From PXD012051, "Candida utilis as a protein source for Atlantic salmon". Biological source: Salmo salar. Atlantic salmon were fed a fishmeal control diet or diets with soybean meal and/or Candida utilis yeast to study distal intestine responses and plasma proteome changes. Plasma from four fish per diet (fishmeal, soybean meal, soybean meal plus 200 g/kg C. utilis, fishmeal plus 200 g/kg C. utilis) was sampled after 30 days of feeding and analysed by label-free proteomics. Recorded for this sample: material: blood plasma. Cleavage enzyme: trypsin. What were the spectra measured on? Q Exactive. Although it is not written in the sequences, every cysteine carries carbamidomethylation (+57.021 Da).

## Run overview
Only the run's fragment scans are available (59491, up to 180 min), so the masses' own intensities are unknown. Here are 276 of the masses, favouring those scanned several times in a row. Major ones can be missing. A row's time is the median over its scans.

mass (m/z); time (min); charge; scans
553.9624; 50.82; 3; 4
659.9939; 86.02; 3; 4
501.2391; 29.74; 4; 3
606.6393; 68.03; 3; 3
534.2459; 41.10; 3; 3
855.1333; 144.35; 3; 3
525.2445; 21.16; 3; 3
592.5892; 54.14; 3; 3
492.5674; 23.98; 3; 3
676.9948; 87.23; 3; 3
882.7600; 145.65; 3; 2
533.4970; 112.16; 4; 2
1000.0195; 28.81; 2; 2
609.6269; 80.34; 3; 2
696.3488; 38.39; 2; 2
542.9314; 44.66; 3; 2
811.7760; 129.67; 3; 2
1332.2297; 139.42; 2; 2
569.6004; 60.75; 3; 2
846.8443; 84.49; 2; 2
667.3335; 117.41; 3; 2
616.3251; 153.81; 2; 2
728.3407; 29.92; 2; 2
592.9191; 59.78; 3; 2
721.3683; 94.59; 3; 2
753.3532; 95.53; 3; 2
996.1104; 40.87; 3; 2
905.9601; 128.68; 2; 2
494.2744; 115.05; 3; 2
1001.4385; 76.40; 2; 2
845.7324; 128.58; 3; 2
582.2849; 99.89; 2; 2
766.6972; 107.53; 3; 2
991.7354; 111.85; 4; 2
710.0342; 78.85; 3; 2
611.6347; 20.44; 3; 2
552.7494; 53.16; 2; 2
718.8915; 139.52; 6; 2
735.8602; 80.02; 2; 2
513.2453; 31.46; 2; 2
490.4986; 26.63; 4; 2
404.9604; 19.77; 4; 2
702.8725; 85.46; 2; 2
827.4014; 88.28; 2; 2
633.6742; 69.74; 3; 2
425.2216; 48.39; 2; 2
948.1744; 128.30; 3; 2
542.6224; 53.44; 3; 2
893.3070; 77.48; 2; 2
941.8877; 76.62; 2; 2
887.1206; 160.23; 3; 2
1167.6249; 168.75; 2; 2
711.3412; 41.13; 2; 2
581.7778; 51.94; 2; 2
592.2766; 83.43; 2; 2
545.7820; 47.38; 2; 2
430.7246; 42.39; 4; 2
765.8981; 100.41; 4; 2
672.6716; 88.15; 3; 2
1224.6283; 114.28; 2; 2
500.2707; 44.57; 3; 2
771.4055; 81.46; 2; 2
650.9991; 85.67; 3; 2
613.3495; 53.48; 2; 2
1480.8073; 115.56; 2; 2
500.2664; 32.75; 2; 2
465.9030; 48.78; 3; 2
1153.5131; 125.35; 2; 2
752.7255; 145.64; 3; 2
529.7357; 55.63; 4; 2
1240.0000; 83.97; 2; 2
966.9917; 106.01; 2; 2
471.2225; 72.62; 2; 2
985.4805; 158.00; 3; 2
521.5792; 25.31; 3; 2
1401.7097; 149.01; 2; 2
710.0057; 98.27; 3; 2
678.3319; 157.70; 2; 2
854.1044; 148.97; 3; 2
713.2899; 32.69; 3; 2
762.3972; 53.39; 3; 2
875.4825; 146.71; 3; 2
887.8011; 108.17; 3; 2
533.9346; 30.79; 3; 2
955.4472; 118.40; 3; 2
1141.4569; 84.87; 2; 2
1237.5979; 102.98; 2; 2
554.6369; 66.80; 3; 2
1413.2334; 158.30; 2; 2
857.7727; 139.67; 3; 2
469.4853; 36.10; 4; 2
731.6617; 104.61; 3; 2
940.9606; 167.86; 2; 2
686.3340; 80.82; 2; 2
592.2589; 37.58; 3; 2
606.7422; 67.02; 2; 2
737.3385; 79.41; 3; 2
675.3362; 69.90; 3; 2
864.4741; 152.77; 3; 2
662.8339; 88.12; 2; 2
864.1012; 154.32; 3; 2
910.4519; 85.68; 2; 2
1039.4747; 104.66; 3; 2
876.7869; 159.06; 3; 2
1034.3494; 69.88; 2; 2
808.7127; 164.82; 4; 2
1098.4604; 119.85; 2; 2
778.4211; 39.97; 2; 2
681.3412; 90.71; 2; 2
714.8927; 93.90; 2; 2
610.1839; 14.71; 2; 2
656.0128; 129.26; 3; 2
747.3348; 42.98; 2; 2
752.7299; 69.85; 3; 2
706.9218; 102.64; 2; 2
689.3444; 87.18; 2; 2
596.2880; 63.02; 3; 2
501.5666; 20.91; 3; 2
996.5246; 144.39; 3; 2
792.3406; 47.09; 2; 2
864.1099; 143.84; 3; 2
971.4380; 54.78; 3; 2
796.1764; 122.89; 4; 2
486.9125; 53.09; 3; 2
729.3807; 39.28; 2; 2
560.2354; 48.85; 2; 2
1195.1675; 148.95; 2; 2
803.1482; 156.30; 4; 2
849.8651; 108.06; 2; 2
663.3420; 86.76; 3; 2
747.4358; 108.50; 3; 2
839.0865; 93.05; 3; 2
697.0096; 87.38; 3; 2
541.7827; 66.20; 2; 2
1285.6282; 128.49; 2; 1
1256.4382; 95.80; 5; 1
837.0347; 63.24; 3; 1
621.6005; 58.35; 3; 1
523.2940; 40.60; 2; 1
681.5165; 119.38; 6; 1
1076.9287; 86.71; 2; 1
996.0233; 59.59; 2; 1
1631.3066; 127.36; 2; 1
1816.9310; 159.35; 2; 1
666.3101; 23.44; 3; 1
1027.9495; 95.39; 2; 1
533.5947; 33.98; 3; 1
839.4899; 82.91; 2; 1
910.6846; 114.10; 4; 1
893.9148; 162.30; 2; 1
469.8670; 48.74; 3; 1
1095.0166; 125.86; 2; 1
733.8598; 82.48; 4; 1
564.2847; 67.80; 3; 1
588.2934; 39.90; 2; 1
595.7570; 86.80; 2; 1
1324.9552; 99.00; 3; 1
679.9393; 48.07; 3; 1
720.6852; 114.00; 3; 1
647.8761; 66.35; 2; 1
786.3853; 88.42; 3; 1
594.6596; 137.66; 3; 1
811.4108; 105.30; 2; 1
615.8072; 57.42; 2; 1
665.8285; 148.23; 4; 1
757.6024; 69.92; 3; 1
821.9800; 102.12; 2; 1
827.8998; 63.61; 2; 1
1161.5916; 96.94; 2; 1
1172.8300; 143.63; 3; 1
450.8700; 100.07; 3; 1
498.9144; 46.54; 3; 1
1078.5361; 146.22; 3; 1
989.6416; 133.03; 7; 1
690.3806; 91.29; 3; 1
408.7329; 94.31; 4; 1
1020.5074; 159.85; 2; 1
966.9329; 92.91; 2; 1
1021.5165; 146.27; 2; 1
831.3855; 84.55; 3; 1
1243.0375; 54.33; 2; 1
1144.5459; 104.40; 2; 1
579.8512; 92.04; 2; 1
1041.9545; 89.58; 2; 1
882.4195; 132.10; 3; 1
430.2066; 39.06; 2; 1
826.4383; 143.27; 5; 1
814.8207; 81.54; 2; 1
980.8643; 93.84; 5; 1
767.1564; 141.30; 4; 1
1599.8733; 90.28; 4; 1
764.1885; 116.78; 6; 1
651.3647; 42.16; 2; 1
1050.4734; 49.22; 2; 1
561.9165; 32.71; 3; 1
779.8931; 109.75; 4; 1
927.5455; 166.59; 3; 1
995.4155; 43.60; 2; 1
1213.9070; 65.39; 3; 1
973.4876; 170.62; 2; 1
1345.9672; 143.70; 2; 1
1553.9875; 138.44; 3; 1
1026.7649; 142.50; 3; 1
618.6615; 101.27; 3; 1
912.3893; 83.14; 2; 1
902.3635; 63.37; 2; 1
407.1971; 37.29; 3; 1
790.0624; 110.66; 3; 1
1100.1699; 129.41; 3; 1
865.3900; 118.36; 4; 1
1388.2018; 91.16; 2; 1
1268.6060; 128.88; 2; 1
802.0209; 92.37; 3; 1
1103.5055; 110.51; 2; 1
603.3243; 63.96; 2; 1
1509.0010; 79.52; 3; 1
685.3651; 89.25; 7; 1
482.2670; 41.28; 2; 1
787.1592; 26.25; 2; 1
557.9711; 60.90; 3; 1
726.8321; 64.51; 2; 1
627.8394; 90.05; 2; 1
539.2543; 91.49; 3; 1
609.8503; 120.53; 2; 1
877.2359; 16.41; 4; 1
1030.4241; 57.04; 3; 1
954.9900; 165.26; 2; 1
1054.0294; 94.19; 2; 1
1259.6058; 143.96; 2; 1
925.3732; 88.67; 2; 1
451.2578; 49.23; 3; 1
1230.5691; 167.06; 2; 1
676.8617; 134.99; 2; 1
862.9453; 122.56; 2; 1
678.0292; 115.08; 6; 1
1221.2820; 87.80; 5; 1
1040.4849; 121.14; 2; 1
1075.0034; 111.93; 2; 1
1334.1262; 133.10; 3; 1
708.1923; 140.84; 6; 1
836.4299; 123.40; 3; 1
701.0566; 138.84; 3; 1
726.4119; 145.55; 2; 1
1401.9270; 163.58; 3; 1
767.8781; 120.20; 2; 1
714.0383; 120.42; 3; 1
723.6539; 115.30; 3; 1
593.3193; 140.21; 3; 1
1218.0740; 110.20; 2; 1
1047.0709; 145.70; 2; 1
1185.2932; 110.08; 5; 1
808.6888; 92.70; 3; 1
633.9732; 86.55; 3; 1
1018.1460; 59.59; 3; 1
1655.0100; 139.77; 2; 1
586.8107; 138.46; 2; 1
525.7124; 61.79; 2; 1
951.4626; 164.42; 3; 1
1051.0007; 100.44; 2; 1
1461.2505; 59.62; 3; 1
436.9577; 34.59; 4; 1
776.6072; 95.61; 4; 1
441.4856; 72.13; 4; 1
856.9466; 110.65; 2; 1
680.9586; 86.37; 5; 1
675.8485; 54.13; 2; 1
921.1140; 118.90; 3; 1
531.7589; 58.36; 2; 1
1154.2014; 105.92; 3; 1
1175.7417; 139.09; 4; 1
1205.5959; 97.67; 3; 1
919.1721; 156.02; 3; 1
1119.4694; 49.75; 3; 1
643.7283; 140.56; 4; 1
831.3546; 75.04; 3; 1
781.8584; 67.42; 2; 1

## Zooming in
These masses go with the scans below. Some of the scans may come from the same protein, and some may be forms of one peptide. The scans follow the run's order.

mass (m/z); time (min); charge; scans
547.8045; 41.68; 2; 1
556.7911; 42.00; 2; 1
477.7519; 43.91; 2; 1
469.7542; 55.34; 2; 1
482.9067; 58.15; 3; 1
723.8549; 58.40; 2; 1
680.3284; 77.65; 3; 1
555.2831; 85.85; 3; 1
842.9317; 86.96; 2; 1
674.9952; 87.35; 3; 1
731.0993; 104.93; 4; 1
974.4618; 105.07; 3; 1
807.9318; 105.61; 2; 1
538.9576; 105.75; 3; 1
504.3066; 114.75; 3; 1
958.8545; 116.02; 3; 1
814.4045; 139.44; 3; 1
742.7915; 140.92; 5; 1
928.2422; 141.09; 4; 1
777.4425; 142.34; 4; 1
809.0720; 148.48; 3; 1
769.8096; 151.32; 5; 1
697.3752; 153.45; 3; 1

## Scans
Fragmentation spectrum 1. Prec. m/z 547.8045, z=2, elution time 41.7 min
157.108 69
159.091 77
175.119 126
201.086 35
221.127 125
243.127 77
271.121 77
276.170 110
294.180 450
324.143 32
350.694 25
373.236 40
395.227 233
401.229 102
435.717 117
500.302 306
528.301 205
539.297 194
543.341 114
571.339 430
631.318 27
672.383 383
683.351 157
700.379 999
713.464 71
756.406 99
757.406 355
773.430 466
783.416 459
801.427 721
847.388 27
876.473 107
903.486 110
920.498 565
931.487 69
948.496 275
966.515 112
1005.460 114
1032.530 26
Annotated peaks: 294.180 -> y2 +FK | 395.227 -> y3 +T | 401.229 -> b3 +RMI | 500.302 -> b4 +V | 571.339 -> b5 +A | 700.379 -> b6 +E | 350.694 -> b6++ | 801.427 -> b7 +T | 948.496 -> b8 +F | 276.170 -> y2-H2O | 920.498 -> y8-H2O | 271.121 -> b2-NH3 | 683.351 -> b6-NH3 | 783.416 -> b7-H2O | 373.236 -> a3 | 543.341 -> a5 | 672.383 -> a6 | 773.430 -> a7 | 539.297 -> prec-NH3++ | 201.086 -> int AE
What it could be:
  RMIVAETFK | near certain
Source protein: Apolipoprotein B-100 isoform X1 (apobb.1, A0A1S3M8X5)

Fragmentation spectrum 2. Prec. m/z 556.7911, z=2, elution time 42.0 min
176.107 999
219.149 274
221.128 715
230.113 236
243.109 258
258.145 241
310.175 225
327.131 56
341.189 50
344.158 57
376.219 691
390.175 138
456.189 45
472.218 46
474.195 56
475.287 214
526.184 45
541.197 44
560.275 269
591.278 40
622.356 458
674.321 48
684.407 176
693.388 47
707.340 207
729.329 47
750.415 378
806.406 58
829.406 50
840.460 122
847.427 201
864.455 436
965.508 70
Annotated peaks: 376.219 -> y3 +TQK | 475.287 -> y4 +V | 622.356 -> y5 +F | 693.388 -> y6 +A | 750.415 -> y7 +G | 864.455 -> y8 +N | 965.508 -> y9 +T | 258.145 -> y2-NH3 | 847.427 -> y8-NH3 | 474.195 -> b5-NH3 | 221.128 -> a2 | 230.113 -> int TQ | 243.109 -> int NGA | 344.158 -> int TNGA | 390.175 -> int NGAF
What it could be:
  FTNGAFVTQK | near certain
Source protein: Apolipoprotein B-100 isoform X1 (apobb.1, A0A1S3M8X5)

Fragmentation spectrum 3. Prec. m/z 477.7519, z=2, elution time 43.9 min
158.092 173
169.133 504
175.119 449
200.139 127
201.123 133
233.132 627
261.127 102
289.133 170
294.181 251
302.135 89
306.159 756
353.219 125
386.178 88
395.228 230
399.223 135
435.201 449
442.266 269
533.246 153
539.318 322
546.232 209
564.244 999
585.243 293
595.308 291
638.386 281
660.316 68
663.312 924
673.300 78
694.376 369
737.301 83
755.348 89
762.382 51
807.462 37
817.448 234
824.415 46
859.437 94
Against scan 1, this peptide measures about 140.11 Da lighter. The peaks in common include scan 1's y2 and y3. Moved by the same mass: that scan's b3 to 261.127 (b2 here).
Annotated peaks: 294.181 -> y2 +FK | 395.228 -> y3 +T | 595.308 -> y5 +AE | 694.376 -> y6 +V | 807.462 -> y7 +I | 261.127 -> b2 +M(ox)I | 233.132 -> a2 | 302.135 -> int AET
What it could be:
  M(ox)IVAETFK | near certain
Source protein: Apolipoprotein B-100 isoform X1 (apobb.1, A0A1S3M8X5)

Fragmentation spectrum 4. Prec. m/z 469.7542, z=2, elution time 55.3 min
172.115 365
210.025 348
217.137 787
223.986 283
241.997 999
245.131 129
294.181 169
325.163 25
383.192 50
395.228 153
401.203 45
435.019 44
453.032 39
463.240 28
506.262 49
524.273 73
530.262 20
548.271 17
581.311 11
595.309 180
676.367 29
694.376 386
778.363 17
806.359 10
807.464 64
Compared with scan 3, the neutral mass is about 16.00 Da lighter. Shared peaks include that scan's y2, y3, y5, y6 and y7. Moved by the same mass: that scan's b2 to 245.131.
Annotated peaks: 294.181 -> y2 +FK | 395.228 -> y3 +T | 524.273 -> y4 +E | 595.309 -> y5 +A | 694.376 -> y6 +V | 807.464 -> y7 +I | 245.131 -> b2 +MI | 506.262 -> y4-H2O | 676.367 -> y6-H2O | 217.137 -> a2 | 401.203 -> int VAET
What it could be:
  MIVAETFK | near certain
Source protein: Apolipoprotein B-100 isoform X1 (apobb.1, A0A1S3M8X5)

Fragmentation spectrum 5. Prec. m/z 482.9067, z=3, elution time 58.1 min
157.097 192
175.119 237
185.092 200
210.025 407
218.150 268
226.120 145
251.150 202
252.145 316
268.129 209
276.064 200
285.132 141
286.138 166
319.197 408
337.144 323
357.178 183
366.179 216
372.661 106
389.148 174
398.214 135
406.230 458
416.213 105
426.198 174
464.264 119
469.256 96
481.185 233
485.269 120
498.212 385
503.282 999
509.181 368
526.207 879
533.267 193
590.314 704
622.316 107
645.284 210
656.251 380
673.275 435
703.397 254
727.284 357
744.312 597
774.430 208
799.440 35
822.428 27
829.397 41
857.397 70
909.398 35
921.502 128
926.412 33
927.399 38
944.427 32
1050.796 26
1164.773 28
Annotated peaks: 218.150 -> y2 +AK | 319.197 -> y3 +T | 406.230 -> y4 +S | 503.282 -> y5 +P | 252.145 -> y5++ | 590.314 -> y6 +S | 703.397 -> y7 +I | 774.430 -> y8 +A | 921.502 -> y9 +F | 276.064 -> b2 +CD | 389.148 -> b3 +L | 526.207 -> b4 +H | 673.275 -> b5 +F | 337.144 -> b5++ | 744.312 -> b6 +A | 372.661 -> b6++ | 857.397 -> b7 +I | 944.427 -> b8 +S | 485.269 -> y5-H2O | 926.412 -> b8-H2O | 498.212 -> a4 | 645.284 -> a5 | 829.397 -> a7 | 157.097 -> int SP-CO | 185.092 -> int SP | 251.150 -> int LH | 268.129 -> int PST-H2O | 285.132 -> int HF | 286.138 -> int PST | 357.178 -> int PSTA | 366.179 -> int DLH | 469.256 -> int LHFA
What it could be:
  CDLHFAISPSTAK | near certain
Source protein: Apolipoprotein B-100 isoform X1 (apobb.1, A0A1S3M8X5)

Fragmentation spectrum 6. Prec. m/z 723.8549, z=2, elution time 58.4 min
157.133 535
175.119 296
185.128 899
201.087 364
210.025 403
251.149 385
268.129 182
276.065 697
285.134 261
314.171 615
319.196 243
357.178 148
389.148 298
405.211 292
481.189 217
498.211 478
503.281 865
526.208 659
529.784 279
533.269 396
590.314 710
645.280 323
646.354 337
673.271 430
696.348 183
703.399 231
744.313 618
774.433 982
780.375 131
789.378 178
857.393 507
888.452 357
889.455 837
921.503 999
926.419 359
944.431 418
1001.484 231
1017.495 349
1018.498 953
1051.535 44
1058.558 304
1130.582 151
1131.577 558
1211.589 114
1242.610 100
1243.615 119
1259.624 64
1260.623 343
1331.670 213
Same neutral mass as scan 5, at another charge and at about the same time. Shared peaks include scan 5's b7, b8, y3, y5, y6, y7, y8 and y9.
Annotated peaks: 319.196 -> y3 +TAK | 503.281 -> y5 +PS | 590.314 -> y6 +S | 703.399 -> y7 +I | 774.433 -> y8 +A | 921.503 -> y9 +F | 1058.558 -> y10 +H | 529.784 -> y10++ | 276.065 -> b2 +CD | 389.148 -> b3 +L | 526.208 -> b4 +H | 673.271 -> b5 +F | 744.313 -> b6 +A | 857.393 -> b7 +I | 944.431 -> b8 +S | 926.419 -> b8-H2O | 498.211 -> a4 | 645.280 -> a5 | 157.133 -> int AI-CO | 185.128 -> int AI | 251.149 -> int LH | 285.134 -> int HF | 357.178 -> int PSTA
What it could be:
  CDLHFAISPSTAK | near certain
Source protein: Apolipoprotein B-100 isoform X1 (apobb.1, A0A1S3M8X5)

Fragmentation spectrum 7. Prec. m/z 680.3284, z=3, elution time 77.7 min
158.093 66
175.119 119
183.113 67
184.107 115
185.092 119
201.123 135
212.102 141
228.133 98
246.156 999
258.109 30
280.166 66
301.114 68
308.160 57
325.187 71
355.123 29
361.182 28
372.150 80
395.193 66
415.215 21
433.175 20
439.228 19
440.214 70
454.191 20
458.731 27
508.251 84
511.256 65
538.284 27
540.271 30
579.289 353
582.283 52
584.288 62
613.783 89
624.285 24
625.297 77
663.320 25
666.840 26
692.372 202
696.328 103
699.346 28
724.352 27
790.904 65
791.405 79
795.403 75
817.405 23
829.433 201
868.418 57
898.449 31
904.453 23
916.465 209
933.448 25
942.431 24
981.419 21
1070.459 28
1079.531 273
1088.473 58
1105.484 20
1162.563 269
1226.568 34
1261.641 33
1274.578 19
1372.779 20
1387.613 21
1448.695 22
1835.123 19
Annotated peaks: 175.119 -> y1 +R | 246.156 -> y2 +A | 361.182 -> y3 +D | 508.251 -> y4 +F | 579.289 -> y5 +A | 692.372 -> y6 +I | 829.433 -> y7 +H | 415.215 -> y7++ | 916.465 -> y8 +S | 458.731 -> y8++ | 1079.531 -> y9 +Y | 540.271 -> y9++ | 1226.568 -> y10 +M(ox) | 613.783 -> y10++ | 663.320 -> y11++ +V | 158.093 -> y1-NH3 | 898.449 -> y8-H2O | 1162.563 -> y10-CH4SO | 212.102 -> b2-H2O | 325.187 -> b3-H2O | 439.228 -> b4-H2O | 440.214 -> b4-NH3 | 511.256 -> b5-NH3 | 625.297 -> b6-H2O | 696.328 -> b7-H2O | 795.403 -> b8-H2O | 942.431 -> b9-H2O | 1105.484 -> b10-H2O | 228.133 -> int IN | 258.109 -> int ADA | 301.114 -> int NAD | 372.150 -> int NADA | 433.175 -> int DAVM(ox)
What it could be:
  QTINADAVM(ox)YSHIAFDAR | near certain
Source protein: Apolipoprotein B-100 isoform X1 (apobb.1, A0A1S3M8X5)

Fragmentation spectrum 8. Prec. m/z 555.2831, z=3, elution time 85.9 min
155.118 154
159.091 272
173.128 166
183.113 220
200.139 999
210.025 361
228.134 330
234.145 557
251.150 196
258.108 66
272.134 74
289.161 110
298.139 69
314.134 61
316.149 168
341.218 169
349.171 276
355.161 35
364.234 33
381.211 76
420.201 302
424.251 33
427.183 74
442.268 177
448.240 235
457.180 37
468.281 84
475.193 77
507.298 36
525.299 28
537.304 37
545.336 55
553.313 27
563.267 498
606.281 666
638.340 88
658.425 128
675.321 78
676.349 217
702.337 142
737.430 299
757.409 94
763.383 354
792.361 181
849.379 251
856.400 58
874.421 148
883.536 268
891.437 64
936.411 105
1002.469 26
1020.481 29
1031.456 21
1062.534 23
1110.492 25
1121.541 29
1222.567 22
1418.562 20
Annotated peaks: 234.145 -> y2 +SK | 349.171 -> y3 +D | 448.240 -> y4 +V | 563.267 -> y5 +D | 676.349 -> y6 +L | 763.383 -> y7 +S | 891.437 -> y8 +Q | 1020.481 -> y9 +E | 1121.541 -> y10 +T | 1222.567 -> y11 +T | 228.134 -> b2 +NI | 341.218 -> b3 +L | 442.268 -> b4 +T | 874.421 -> y8-NH3 | 1002.469 -> y9-H2O | 424.251 -> b4-H2O | 525.299 -> b5-H2O | 200.139 -> a2 | 258.108 -> int EQ | 298.139 -> int SLD-H2O | 316.149 -> int SLD
What it could be:
  NILTTTEQSLDVDSK | near certain
Source protein: Apolipoprotein B-100 isoform X1 (apobb.1, A0A1S3M8X5)

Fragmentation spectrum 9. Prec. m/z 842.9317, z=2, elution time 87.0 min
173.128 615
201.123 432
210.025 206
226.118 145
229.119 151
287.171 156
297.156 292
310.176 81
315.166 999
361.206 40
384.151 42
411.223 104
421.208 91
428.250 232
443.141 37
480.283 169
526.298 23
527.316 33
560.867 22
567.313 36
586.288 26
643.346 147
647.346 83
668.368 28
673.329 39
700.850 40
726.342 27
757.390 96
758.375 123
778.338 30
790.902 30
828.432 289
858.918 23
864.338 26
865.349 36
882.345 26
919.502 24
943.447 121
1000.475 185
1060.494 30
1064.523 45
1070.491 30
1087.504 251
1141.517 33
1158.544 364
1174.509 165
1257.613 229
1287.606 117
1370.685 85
Annotated peaks: 480.283 -> y4 | 643.346 -> y5 +Y | 757.390 -> y6 +N | 828.432 -> y7 +A | 943.447 -> y8 +N(deam) | 1000.475 -> y9 +G | 1087.504 -> y10 +S | 1158.544 -> y11 +A | 1257.613 -> y12 +V | 1370.685 -> y13 +L | 315.166 -> b3 +NSL | 428.250 -> b4 +L | 527.316 -> b5 +V | 1070.491 -> y10-NH3 | 1141.517 -> y11-NH3 | 297.156 -> b3-H2O | 411.223 -> b4-NH3 | 668.368 -> b7-NH3 | 287.171 -> a3 | 173.128 -> int SL-CO | 201.123 -> int SL
What it could be:
  NSLLVASGN(deam)ANYGYLK | very likely
  NSLLVASGNAN(deam)YGYLK | long shot
Positional isomers that this scan does not fully resolve.
Source protein: Apolipoprotein B-100 isoform X1 (apobb.1, A0A1S3M8X5)

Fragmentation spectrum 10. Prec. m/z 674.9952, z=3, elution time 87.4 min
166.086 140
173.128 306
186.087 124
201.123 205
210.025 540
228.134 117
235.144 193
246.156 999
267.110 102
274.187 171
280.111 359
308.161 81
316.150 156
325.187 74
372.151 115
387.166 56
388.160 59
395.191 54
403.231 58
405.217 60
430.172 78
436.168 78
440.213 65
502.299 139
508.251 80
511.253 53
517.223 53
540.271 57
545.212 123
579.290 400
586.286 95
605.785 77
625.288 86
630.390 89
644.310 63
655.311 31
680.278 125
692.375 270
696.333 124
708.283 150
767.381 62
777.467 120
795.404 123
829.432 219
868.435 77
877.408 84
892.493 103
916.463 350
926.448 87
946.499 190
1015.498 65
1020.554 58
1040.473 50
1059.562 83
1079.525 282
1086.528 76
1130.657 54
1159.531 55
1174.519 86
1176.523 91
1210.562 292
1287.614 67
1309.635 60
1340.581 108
Compared with scan 7, this peptide measures about 16.00 Da lighter. The peaks in common include that scan's y2, y4, y5, y6, y7, y8, y9 and y9++. Shifted by that mass, divided by the ion's charge: scan 7's y10 to 1210.562, y10++ to 605.785, y11++ to 655.311.
Annotated peaks: 246.156 -> y2 +AR | 508.251 -> y4 +FD | 579.290 -> y5 +A | 692.375 -> y6 +I | 829.432 -> y7 +H | 916.463 -> y8 +S | 1079.525 -> y9 +Y | 540.271 -> y9++ | 1210.562 -> y10 +M | 605.785 -> y10++ | 1309.635 -> y11 +V | 655.311 -> y11++ | 325.187 -> b3-H2O | 440.213 -> b4-NH3 | 511.253 -> b5-NH3 | 625.288 -> b6-H2O | 696.333 -> b7-H2O | 795.404 -> b8-H2O | 926.448 -> b9-H2O | 1176.523 -> b11-H2O | 186.087 -> int NA | 228.134 -> int IN | 372.151 -> int NADA | 388.160 -> int YSH
What it could be:
  QTINADAVMYSHIAFDAR | near certain
Source protein: Apolipoprotein B-100 isoform X1 (apobb.1, A0A1S3M8X5)

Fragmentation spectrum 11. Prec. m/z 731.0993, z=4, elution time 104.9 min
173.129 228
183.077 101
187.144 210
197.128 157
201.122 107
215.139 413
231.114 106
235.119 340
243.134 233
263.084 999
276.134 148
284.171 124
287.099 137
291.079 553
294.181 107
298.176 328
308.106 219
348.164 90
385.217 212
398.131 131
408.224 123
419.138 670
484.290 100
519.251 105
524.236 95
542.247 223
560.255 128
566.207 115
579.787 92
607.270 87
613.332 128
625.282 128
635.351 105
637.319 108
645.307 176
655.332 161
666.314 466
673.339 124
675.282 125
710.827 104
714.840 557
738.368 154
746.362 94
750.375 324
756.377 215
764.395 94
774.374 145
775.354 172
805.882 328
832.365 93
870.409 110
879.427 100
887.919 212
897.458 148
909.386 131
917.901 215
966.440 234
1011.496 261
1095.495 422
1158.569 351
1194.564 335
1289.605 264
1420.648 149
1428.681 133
Annotated peaks: 284.171 -> y2 +HK | 385.217 -> y3 +T | 484.290 -> y4 +V | 613.332 -> y5 +E | 897.458 -> y7 +FH | 1011.496 -> y8 +N | 1158.569 -> y9 +F | 579.787 -> y9++ | 1289.605 -> y10 +M | 645.307 -> y10++ | 1420.648 -> y11 +M | 710.827 -> y11++ | 832.365 -> y14++ +DGA | 917.901 -> y16++ +GN | 243.134 -> b2 +LE | 560.255 -> b5 +DTT | 673.339 -> b6 +I | 909.386 -> y16-NH3++ | 542.247 -> b5-H2O | 655.332 -> b6-H2O | 756.377 -> b7-H2O | 215.139 -> a2 | 287.099 -> int GND
What it could be:
  LEDTTITLTVGNDGAMMFNFHEVTHK | near certain
Source protein: Apolipoprotein B-100 isoform X1 (apobb.1, A0A1S3M8X5)

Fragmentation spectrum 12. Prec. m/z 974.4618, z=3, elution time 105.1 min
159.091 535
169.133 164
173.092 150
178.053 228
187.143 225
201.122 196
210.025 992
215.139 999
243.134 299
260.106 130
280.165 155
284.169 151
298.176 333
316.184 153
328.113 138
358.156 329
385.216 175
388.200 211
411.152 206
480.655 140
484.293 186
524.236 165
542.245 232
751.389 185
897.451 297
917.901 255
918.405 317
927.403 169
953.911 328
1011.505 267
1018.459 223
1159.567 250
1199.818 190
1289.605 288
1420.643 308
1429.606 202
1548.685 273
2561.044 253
The same neutral mass as scan 11, in a different charge state and at about the same time. Shared peaks include that scan's y2, y3, y4, y7, y8, y10, y11 and y16++.
Annotated peaks: 284.169 -> y2 +HK | 385.216 -> y3 +T | 484.293 -> y4 +V | 897.451 -> y7 +FHE | 1011.505 -> y8 +N | 1289.605 -> y10 +MF | 1420.643 -> y11 +M | 1548.685 -> y13 +GA | 917.901 -> y16++ +GND | 243.134 -> b2 +LE | 358.156 -> b3 +D | 542.245 -> b5-H2O | 215.139 -> a2 | 260.106 -> int GAM | 298.176 -> int TTI-H2O | 316.184 -> int TTI | 918.405 -> y16++ isotope
What it could be:
  LEDTTITLTVGNDGAMMFNFHEVTHK | very likely
Source protein: Apolipoprotein B-100 isoform X1 (apobb.1, A0A1S3M8X5)

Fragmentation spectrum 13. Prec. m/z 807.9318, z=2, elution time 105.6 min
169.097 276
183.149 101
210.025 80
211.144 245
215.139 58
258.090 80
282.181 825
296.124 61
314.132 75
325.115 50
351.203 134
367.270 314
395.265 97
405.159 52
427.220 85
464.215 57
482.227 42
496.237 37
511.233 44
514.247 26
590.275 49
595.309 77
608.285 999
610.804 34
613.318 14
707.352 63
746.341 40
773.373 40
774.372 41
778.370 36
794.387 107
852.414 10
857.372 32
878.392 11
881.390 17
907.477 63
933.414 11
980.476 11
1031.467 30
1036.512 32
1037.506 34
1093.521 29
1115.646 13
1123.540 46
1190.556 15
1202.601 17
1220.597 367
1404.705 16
Annotated peaks: 351.203 -> y3 +FGK | 511.233 -> y4 +C | 608.285 -> y5 +P | 707.352 -> y6 +V | 794.387 -> y7 +S | 907.477 -> y8 +I | 1036.512 -> y9 +E | 1123.540 -> y10 +S | 1220.597 -> y11 +P | 610.804 -> y11++ | 1404.705 -> y13 +AI | 211.144 -> b2 +LP | 282.181 -> b3 +A | 395.265 -> b4 +I | 183.149 -> a2 | 367.270 -> a4 | 169.097 -> int PA | 258.090 -> int PC | 296.124 -> int PSE-H2O | 314.132 -> int PSE | 405.159 -> int PCF | 427.220 -> int IPSE | 514.247 -> int PSEIS | 595.309 -> int PAIPSE | 613.318 -> int PSEISV
What it could be:
  LPAIPSEISVPCFGK | near certain
Source protein: Apolipoprotein B-100 isoform X1 (apobb.1, A0A1S3M8X5)

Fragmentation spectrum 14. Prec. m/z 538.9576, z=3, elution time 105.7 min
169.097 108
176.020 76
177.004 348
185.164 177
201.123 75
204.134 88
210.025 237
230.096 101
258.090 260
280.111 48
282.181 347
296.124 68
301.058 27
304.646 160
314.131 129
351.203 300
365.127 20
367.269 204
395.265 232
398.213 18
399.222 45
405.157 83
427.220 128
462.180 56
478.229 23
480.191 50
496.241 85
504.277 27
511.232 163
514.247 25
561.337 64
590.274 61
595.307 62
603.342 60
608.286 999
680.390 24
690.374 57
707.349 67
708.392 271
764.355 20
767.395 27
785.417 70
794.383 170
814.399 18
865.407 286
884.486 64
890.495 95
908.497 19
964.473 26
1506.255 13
Same neutral mass as scan 13, in a different charge state and at about the same time. Recurring here: scan 13's b3, b4, y3, y4, y5, y6 and y7.
Annotated peaks: 204.134 -> y2 +GK | 351.203 -> y3 +F | 511.232 -> y4 +C | 608.286 -> y5 +P | 304.646 -> y5++ | 707.349 -> y6 +V | 794.383 -> y7 +S | 282.181 -> b3 +LPA | 395.265 -> b4 +I | 708.392 -> b7 +PSE | 561.337 -> b6-H2O | 890.495 -> b9-H2O | 367.269 -> a4 | 169.097 -> int PA | 201.123 -> int IS | 230.096 -> int PC-CO | 258.090 -> int PC | 365.127 -> int CFG | 405.157 -> int PCF | 427.220 -> int IPSE | 462.180 -> int PCFG | 514.247 -> int PSEIS | 595.307 -> int PAIPSE
What it could be:
  LPAIPSEISVPCFGK | near certain
Source protein: Apolipoprotein B-100 isoform X1 (apobb.1, A0A1S3M8X5)

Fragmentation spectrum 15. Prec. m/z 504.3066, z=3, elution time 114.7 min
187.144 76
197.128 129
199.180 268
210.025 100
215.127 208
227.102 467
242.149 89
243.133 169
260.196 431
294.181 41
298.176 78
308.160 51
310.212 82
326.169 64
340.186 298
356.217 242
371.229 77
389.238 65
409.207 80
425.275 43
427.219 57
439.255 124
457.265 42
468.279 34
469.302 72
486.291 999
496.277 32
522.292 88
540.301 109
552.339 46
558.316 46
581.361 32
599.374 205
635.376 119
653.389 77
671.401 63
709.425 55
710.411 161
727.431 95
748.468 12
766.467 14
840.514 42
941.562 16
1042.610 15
Annotated peaks: 260.196 -> y2 +IK | 389.238 -> y3 +E | 486.291 -> y4 +P | 599.374 -> y5 +I | 727.431 -> y6 +Q | 840.514 -> y7 +L | 941.562 -> y8 +T | 1042.610 -> y9 +T | 356.217 -> b3 +LLE | 469.302 -> b4 +I | 671.401 -> b6 +TT | 371.229 -> y3-H2O | 468.279 -> y4-H2O | 581.361 -> y5-H2O | 709.425 -> y6-H2O | 710.411 -> y6-NH3 | 552.339 -> b5-H2O | 653.389 -> b6-H2O | 766.467 -> b7-H2O | 199.180 -> a2 | 227.102 -> int PE | 242.149 -> int LQ | 243.133 -> int LE | 340.186 -> int IPE | 457.265 -> int LEIT
What it could be:
  LLEITTLQIPEIK | near certain
Source protein: Apolipoprotein B-100 isoform X1 (apobb.1, A0A1S3M8X5)

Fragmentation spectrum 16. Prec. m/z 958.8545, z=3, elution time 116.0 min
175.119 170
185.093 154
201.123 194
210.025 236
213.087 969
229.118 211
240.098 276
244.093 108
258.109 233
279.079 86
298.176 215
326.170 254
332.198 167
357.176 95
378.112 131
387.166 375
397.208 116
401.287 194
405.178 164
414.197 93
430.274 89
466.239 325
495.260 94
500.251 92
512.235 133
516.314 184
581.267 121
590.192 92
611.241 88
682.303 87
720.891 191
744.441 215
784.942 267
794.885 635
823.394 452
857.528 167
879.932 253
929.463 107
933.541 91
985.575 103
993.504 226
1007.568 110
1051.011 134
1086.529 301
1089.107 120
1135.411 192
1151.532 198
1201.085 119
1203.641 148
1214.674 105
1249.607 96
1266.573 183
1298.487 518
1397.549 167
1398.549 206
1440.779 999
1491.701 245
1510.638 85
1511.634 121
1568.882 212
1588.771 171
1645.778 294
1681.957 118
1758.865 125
Annotated peaks: 175.119 -> y1 +R | 430.274 -> y4 +ALA | 744.441 -> y7 +NTV | 857.528 -> y8 +I | 985.575 -> y9 +Q | 1214.674 -> y11 +TQ | 1440.779 -> y13 +PE | 720.891 -> y13++ | 1568.882 -> y14 +K | 784.942 -> y14++ | 1681.957 -> y15 +I | 933.541 -> y17++ +AI | 229.118 -> b2 +ID | 682.303 -> b6-NH3 | 201.123 -> a2 | 332.198 -> int FAI | 357.176 -> int DLQ | 495.260 -> int YFAI
What it could be:
  IDLQNDYFAIIKPETQQINTVALAR | very likely
Source protein: Apolipoprotein B-100 isoform X1 (apobb.1, A0A1S3M8X5)

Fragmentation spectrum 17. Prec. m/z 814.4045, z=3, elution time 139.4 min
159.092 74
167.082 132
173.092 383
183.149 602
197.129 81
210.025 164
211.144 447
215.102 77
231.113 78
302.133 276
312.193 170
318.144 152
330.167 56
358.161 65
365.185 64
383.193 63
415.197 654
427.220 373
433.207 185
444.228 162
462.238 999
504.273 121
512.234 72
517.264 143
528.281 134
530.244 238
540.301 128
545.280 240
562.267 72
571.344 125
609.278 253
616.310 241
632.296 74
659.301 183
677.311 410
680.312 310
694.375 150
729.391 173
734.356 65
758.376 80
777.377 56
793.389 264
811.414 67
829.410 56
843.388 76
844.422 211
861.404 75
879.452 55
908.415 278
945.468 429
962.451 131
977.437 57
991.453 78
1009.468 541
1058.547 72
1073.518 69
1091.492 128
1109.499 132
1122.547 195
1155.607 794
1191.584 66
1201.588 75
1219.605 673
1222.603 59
Annotated peaks: 365.185 -> y3 +SMK | 462.238 -> y4 +P | 609.278 -> y5 +M(ox) | 680.312 -> y6 +A | 793.389 -> y7 +L | 908.415 -> y8 +D | 1009.468 -> y9 +T | 1122.547 -> y10 +L | 1219.605 -> y11 +P | 173.092 -> b2 +TA | 302.133 -> b3 +E | 530.244 -> b5 +LD | 677.311 -> b6 +F | 861.404 -> b8 +PS | 1109.499 -> b10 +FT | 1222.603 -> b11 +I | 444.228 -> y4-H2O | 616.310 -> y6-CH4SO | 729.391 -> y7-CH4SO | 844.422 -> y8-CH4SO | 945.468 -> y9-CH4SO | 991.453 -> y9-H2O | 1058.547 -> y10-CH4SO | 1155.607 -> y11-CH4SO | 1201.588 -> y11-H2O | 512.234 -> b5-H2O | 659.301 -> b6-H2O | 843.388 -> b8-H2O | 1091.492 -> b10-H2O | 183.149 -> int IP-CO | 211.144 -> int IP | 312.193 -> int TIP | 330.167 -> int LTD | 358.161 -> int ELD | 427.220 -> int PLTD | 433.207 -> int PSFT | 540.301 -> int PLTDL
What it could be:
  TAELDFPSFTIPLTDLAM(ox)PSMK | near certain
Source protein: Apolipoprotein B-100 isoform X1 (apobb.1, A0A1S3M8X5)

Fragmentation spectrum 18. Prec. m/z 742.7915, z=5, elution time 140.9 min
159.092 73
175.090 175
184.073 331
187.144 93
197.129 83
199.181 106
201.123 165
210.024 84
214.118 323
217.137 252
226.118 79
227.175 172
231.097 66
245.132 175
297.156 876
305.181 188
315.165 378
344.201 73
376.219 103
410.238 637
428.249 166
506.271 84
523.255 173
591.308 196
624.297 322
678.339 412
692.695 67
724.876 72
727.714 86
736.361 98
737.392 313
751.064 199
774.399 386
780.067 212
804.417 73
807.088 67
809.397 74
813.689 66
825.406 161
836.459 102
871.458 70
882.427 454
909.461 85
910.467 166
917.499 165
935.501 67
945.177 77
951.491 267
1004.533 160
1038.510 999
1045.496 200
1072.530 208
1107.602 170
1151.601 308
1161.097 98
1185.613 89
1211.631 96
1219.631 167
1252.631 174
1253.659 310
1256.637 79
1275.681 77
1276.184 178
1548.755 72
Annotated peaks: 305.181 -> y3 +SAK | 376.219 -> y4 +A | 591.308 -> y6 +SQ | 678.339 -> y7 +S | 825.406 -> y8 +F | 882.427 -> y9 +G | 1045.496 -> y10 +Y | 523.255 -> y10++ | 245.132 -> b2 +MI | 344.201 -> b3 +V | 751.064 -> b20+++ | 780.067 -> b21+++ +S | 1275.681 -> b23++ +VI | 201.123 -> y2-NH3 | 1253.659 -> y12-H2O | 1038.510 -> y20-NH3++ | 774.399 -> b7-H2O | 1161.097 -> b21-NH3++ | 217.137 -> a2 | 1276.184 -> b23++ isotope
What it could be:
  MIVAETFKFIHNALAVEHQASVIIYGFSSQASAK as its M+2 isotope | toss-up
  MIVAETFKFIHN(deam)ALAVEHQASVIIYGFSSQASAK as its M+1 isotope | long shot
  MIVAETFKFIHNALAVEHQ(deam)ASVIIYGFSSQASAK as its M+1 isotope | long shot
The 1 Da shift has two readings: isotope or deamidation.
Source protein: Apolipoprotein B-100 isoform X1 (apobb.1, A0A1S3M8X5)

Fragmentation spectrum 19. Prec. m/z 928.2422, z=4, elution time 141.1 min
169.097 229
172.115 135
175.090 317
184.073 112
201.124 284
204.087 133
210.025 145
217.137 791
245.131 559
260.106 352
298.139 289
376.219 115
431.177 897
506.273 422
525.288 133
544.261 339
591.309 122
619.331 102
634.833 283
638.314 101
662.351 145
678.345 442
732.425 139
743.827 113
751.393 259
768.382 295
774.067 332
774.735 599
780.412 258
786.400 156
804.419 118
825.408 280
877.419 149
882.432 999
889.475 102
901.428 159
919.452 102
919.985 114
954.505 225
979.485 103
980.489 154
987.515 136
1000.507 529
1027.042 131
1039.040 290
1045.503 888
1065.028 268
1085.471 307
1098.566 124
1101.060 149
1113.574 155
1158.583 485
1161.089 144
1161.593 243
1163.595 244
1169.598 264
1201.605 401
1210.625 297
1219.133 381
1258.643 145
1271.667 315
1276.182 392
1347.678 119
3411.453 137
Annotated peaks: 376.219 -> y4 | 591.309 -> y6 +SQ | 678.345 -> y7 +S | 825.408 -> y8 +F | 882.432 -> y9 +G | 1045.503 -> y10 +Y | 1158.583 -> y11 +I | 1271.667 -> y12 +I | 1098.566 -> y30+++ | 245.131 -> b2 +MI | 1169.598 -> b21++ | 1219.133 -> b22++ +V | 201.124 -> y2-NH3 | 1161.089 -> b21-NH3++ | 1210.625 -> b22-NH3++ | 217.137 -> a2 | 1161.593 -> b21-NH3++ isotope
What it could be:
  MIVAETFKFIHNALAVEHQASVIIYGFSSQASAK as its M+2 isotope | very likely
Source protein: Apolipoprotein B-100 isoform X1 (apobb.1, A0A1S3M8X5)

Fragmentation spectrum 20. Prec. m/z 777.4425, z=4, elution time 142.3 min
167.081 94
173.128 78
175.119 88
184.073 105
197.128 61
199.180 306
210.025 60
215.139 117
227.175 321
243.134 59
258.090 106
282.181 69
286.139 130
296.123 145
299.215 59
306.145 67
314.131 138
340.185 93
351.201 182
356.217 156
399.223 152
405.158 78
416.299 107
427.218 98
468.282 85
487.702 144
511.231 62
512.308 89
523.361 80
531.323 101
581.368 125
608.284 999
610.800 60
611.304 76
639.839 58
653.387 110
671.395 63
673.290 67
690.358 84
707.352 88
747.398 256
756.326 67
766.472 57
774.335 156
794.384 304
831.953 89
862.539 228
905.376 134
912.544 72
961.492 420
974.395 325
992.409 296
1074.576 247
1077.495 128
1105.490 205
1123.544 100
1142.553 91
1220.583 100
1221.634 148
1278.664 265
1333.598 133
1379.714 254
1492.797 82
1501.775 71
Against scan 14, this peptide measures about 1491.89 Da heavier. Shared peaks include that scan's y3, y4, y5, y6 and y7.
Annotated peaks: 351.201 -> y3 +FGK | 511.231 -> y4 +C | 608.284 -> y5 +P | 707.352 -> y6 +V | 794.384 -> y7 +S | 1123.544 -> y10 +SEI | 1220.583 -> y11 +P | 610.800 -> y11++ | 1501.775 -> y14 +PAI | 227.175 -> b2 +LL | 356.217 -> b3 +E | 671.395 -> b6 +ITT | 912.544 -> b8 +LQ | 653.387 -> b6-H2O | 766.472 -> b7-H2O | 199.180 -> a2 | 282.181 -> int LPA | 296.123 -> int PSE-H2O | 314.131 -> int PSE | 340.185 -> int IPE | 405.158 -> int PCF | 427.218 -> int IPSE | 468.282 -> int PEIK | 581.368 -> int PEIKL | 611.304 -> y11++ isotope
What it could be:
  LLEITTLQIPEIKLPAIPSEISVPCFGK | very likely
Source protein: Apolipoprotein B-100 isoform X1 (apobb.1, A0A1S3M8X5)

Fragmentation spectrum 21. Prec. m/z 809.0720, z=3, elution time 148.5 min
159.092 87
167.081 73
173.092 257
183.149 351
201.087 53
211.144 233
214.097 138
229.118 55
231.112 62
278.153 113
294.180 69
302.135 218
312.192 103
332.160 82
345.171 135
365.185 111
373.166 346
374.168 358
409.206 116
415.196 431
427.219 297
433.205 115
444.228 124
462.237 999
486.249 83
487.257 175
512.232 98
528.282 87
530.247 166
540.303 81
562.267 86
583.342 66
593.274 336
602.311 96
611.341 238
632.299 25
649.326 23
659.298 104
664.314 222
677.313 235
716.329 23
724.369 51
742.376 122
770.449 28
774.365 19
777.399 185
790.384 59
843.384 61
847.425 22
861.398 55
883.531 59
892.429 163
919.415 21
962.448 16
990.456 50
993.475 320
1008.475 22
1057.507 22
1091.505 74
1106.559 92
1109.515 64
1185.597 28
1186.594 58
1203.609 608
Compared with scan 17, the neutral mass is about 16.00 Da lighter. Recurring here: scan 17's b2, b3, b5, b6, b8, b10, y3 and y4. Shifted by that mass: that scan's y5 to 593.274, y6 to 664.314, y7 to 777.399, y8 to 892.429, y9 to 993.475.
Annotated peaks: 278.153 -> y2 +MK | 365.185 -> y3 +S | 462.237 -> y4 +P | 593.274 -> y5 +M | 664.314 -> y6 +A | 777.399 -> y7 +L | 892.429 -> y8 +D | 993.475 -> y9 +T | 1106.559 -> y10 +L | 1203.609 -> y11 +P | 602.311 -> y11++ | 173.092 -> b2 +TA | 302.135 -> b3 +E | 530.247 -> b5 +LD | 677.313 -> b6 +F | 774.365 -> b7 +P | 861.398 -> b8 +S | 1008.475 -> b9 +F | 1109.515 -> b10 +T | 444.228 -> y4-H2O | 1185.597 -> y11-H2O | 1186.594 -> y11-NH3 | 512.232 -> b5-H2O | 659.298 -> b6-H2O | 843.384 -> b8-H2O | 990.456 -> b9-H2O | 1091.505 -> b10-H2O | 183.149 -> int IP-CO | 201.087 -> int AE | 211.144 -> int IP | 229.118 -> int LD | 294.180 -> int TIP-H2O | 312.192 -> int TIP | 332.160 -> int FPS | 427.219 -> int PLTD | 433.205 -> int PSFT | 540.303 -> int PLTDL | 611.341 -> int PLTDLA
What it could be:
  TAELDFPSFTIPLTDLAMPSMK | near certain
Source protein: Apolipoprotein B-100 isoform X1 (apobb.1, A0A1S3M8X5)

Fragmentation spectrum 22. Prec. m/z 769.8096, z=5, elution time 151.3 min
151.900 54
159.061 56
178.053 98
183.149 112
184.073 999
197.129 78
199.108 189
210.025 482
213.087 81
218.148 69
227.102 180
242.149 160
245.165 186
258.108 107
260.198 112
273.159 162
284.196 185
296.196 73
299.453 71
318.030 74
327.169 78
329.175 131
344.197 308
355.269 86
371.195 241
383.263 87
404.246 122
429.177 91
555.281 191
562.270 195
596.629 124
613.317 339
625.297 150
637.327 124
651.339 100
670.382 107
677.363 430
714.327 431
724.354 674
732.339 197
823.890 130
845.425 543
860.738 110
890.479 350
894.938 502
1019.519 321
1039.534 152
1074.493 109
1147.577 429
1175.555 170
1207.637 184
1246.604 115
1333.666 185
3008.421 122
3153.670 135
Annotated peaks: 260.198 -> y2 +IK | 637.327 -> y5 +FDD | 724.354 -> y6 +S | 1039.534 -> y9 +TTI | 1207.637 -> y11 +PA | 242.149 -> b2 +IQ | 371.195 -> b3 +E | 613.317 -> b5 +IE
What it could be:
  IQEIEIPTQLDIPEFTILGFHTVPATTISFDDIK as its M+3 isotope | toss-up
Source protein: Apolipoprotein B-100 isoform X1 (apobb.1, A0A1S3M8X5), if the peptide is right

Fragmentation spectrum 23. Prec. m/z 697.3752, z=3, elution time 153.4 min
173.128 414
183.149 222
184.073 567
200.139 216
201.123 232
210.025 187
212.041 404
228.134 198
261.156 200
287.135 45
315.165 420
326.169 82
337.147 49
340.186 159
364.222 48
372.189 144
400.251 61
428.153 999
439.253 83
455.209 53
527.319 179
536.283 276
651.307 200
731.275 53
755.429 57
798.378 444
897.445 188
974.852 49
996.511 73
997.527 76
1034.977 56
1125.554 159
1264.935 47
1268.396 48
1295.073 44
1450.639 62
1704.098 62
Annotated peaks: 261.156 -> y2 +NK | 536.283 -> y4 +FQ | 651.307 -> y5 +D | 798.378 -> y6 +F | 897.445 -> y7 +V | 996.511 -> y8 +V | 1125.554 -> y9 +E | 201.123 -> b2 +SL | 315.165 -> b3 +N | 527.319 -> b5 +IV | 755.429 -> b7 +ID | 372.189 -> y3-NH3 | 173.128 -> a2 | 200.139 -> int LN-CO | 228.134 -> int LN | 326.169 -> int IDP | 340.186 -> int PIE | 439.253 -> int IDPI
What it could be:
  SLNIVIDPIEVVFDFQNK | near certain
Source protein: Apolipoprotein B-100 isoform X1 (apobb.1, A0A1S3M8X5)

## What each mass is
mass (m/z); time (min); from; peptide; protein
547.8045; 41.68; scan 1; RMIVAETFK; apobb.1
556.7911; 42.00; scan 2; FTNGAFVTQK; apobb.1
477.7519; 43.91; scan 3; M(ox)IVAETFK; apobb.1
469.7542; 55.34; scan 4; MIVAETFK; apobb.1
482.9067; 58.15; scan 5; CDLHFAISPSTAK; apobb.1
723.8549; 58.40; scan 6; CDLHFAISPSTAK; apobb.1
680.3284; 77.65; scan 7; QTINADAVM(ox)YSHIAFDAR; apobb.1
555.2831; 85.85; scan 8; NILTTTEQSLDVDSK; apobb.1
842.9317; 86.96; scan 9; NSLLVASGN(deam)ANYGYLK (site uncertain); apobb.1
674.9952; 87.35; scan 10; QTINADAVMYSHIAFDAR; apobb.1
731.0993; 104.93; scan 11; LEDTTITLTVGNDGAMMFNFHEVTHK; apobb.1
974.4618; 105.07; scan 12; LEDTTITLTVGNDGAMMFNFHEVTHK; apobb.1
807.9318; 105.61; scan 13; LPAIPSEISVPCFGK; apobb.1
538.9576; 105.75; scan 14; LPAIPSEISVPCFGK; apobb.1
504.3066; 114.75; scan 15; LLEITTLQIPEIK; apobb.1
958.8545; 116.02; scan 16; IDLQNDYFAIIKPETQQINTVALAR; apobb.1
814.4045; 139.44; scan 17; TAELDFPSFTIPLTDLAM(ox)PSMK; apobb.1
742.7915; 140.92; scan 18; MIVAETFKFIHNALAVEHQASVIIYGFSSQASAK as its M+2 isotope (uncertain); apobb.1
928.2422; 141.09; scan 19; MIVAETFKFIHNALAVEHQASVIIYGFSSQASAK as its M+2 isotope; apobb.1
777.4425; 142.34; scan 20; LLEITTLQIPEIKLPAIPSEISVPCFGK; apobb.1
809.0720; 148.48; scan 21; TAELDFPSFTIPLTDLAMPSMK; apobb.1
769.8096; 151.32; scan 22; IQEIEIPTQLDIPEFTILGFHTVPATTISFDDIK as its M+3 isotope (uncertain); apobb.1, if the peptide is right
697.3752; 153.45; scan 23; SLNIVIDPIEVVFDFQNK; apobb.1

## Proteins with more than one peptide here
- Scans 1, 2, 3, 4, 5, 6, 7, 8, 9, 10, 11, 12, 13, 14, 15, 16, 17, 18, 19, 20, 21 and 23: 15 peptides of Apolipoprotein B-100 isoform X1 (apobb.1, A0A1S3M8X5). These scans cover residues 2450-2471, 2571-2598, 2663-2697, 2742-2751, 2756-2794, 2810-2827, 2837-2852, 2874-2891, 2906-2930 and 2998-3012 of its 3630 residues. Scan 22 may belong here too.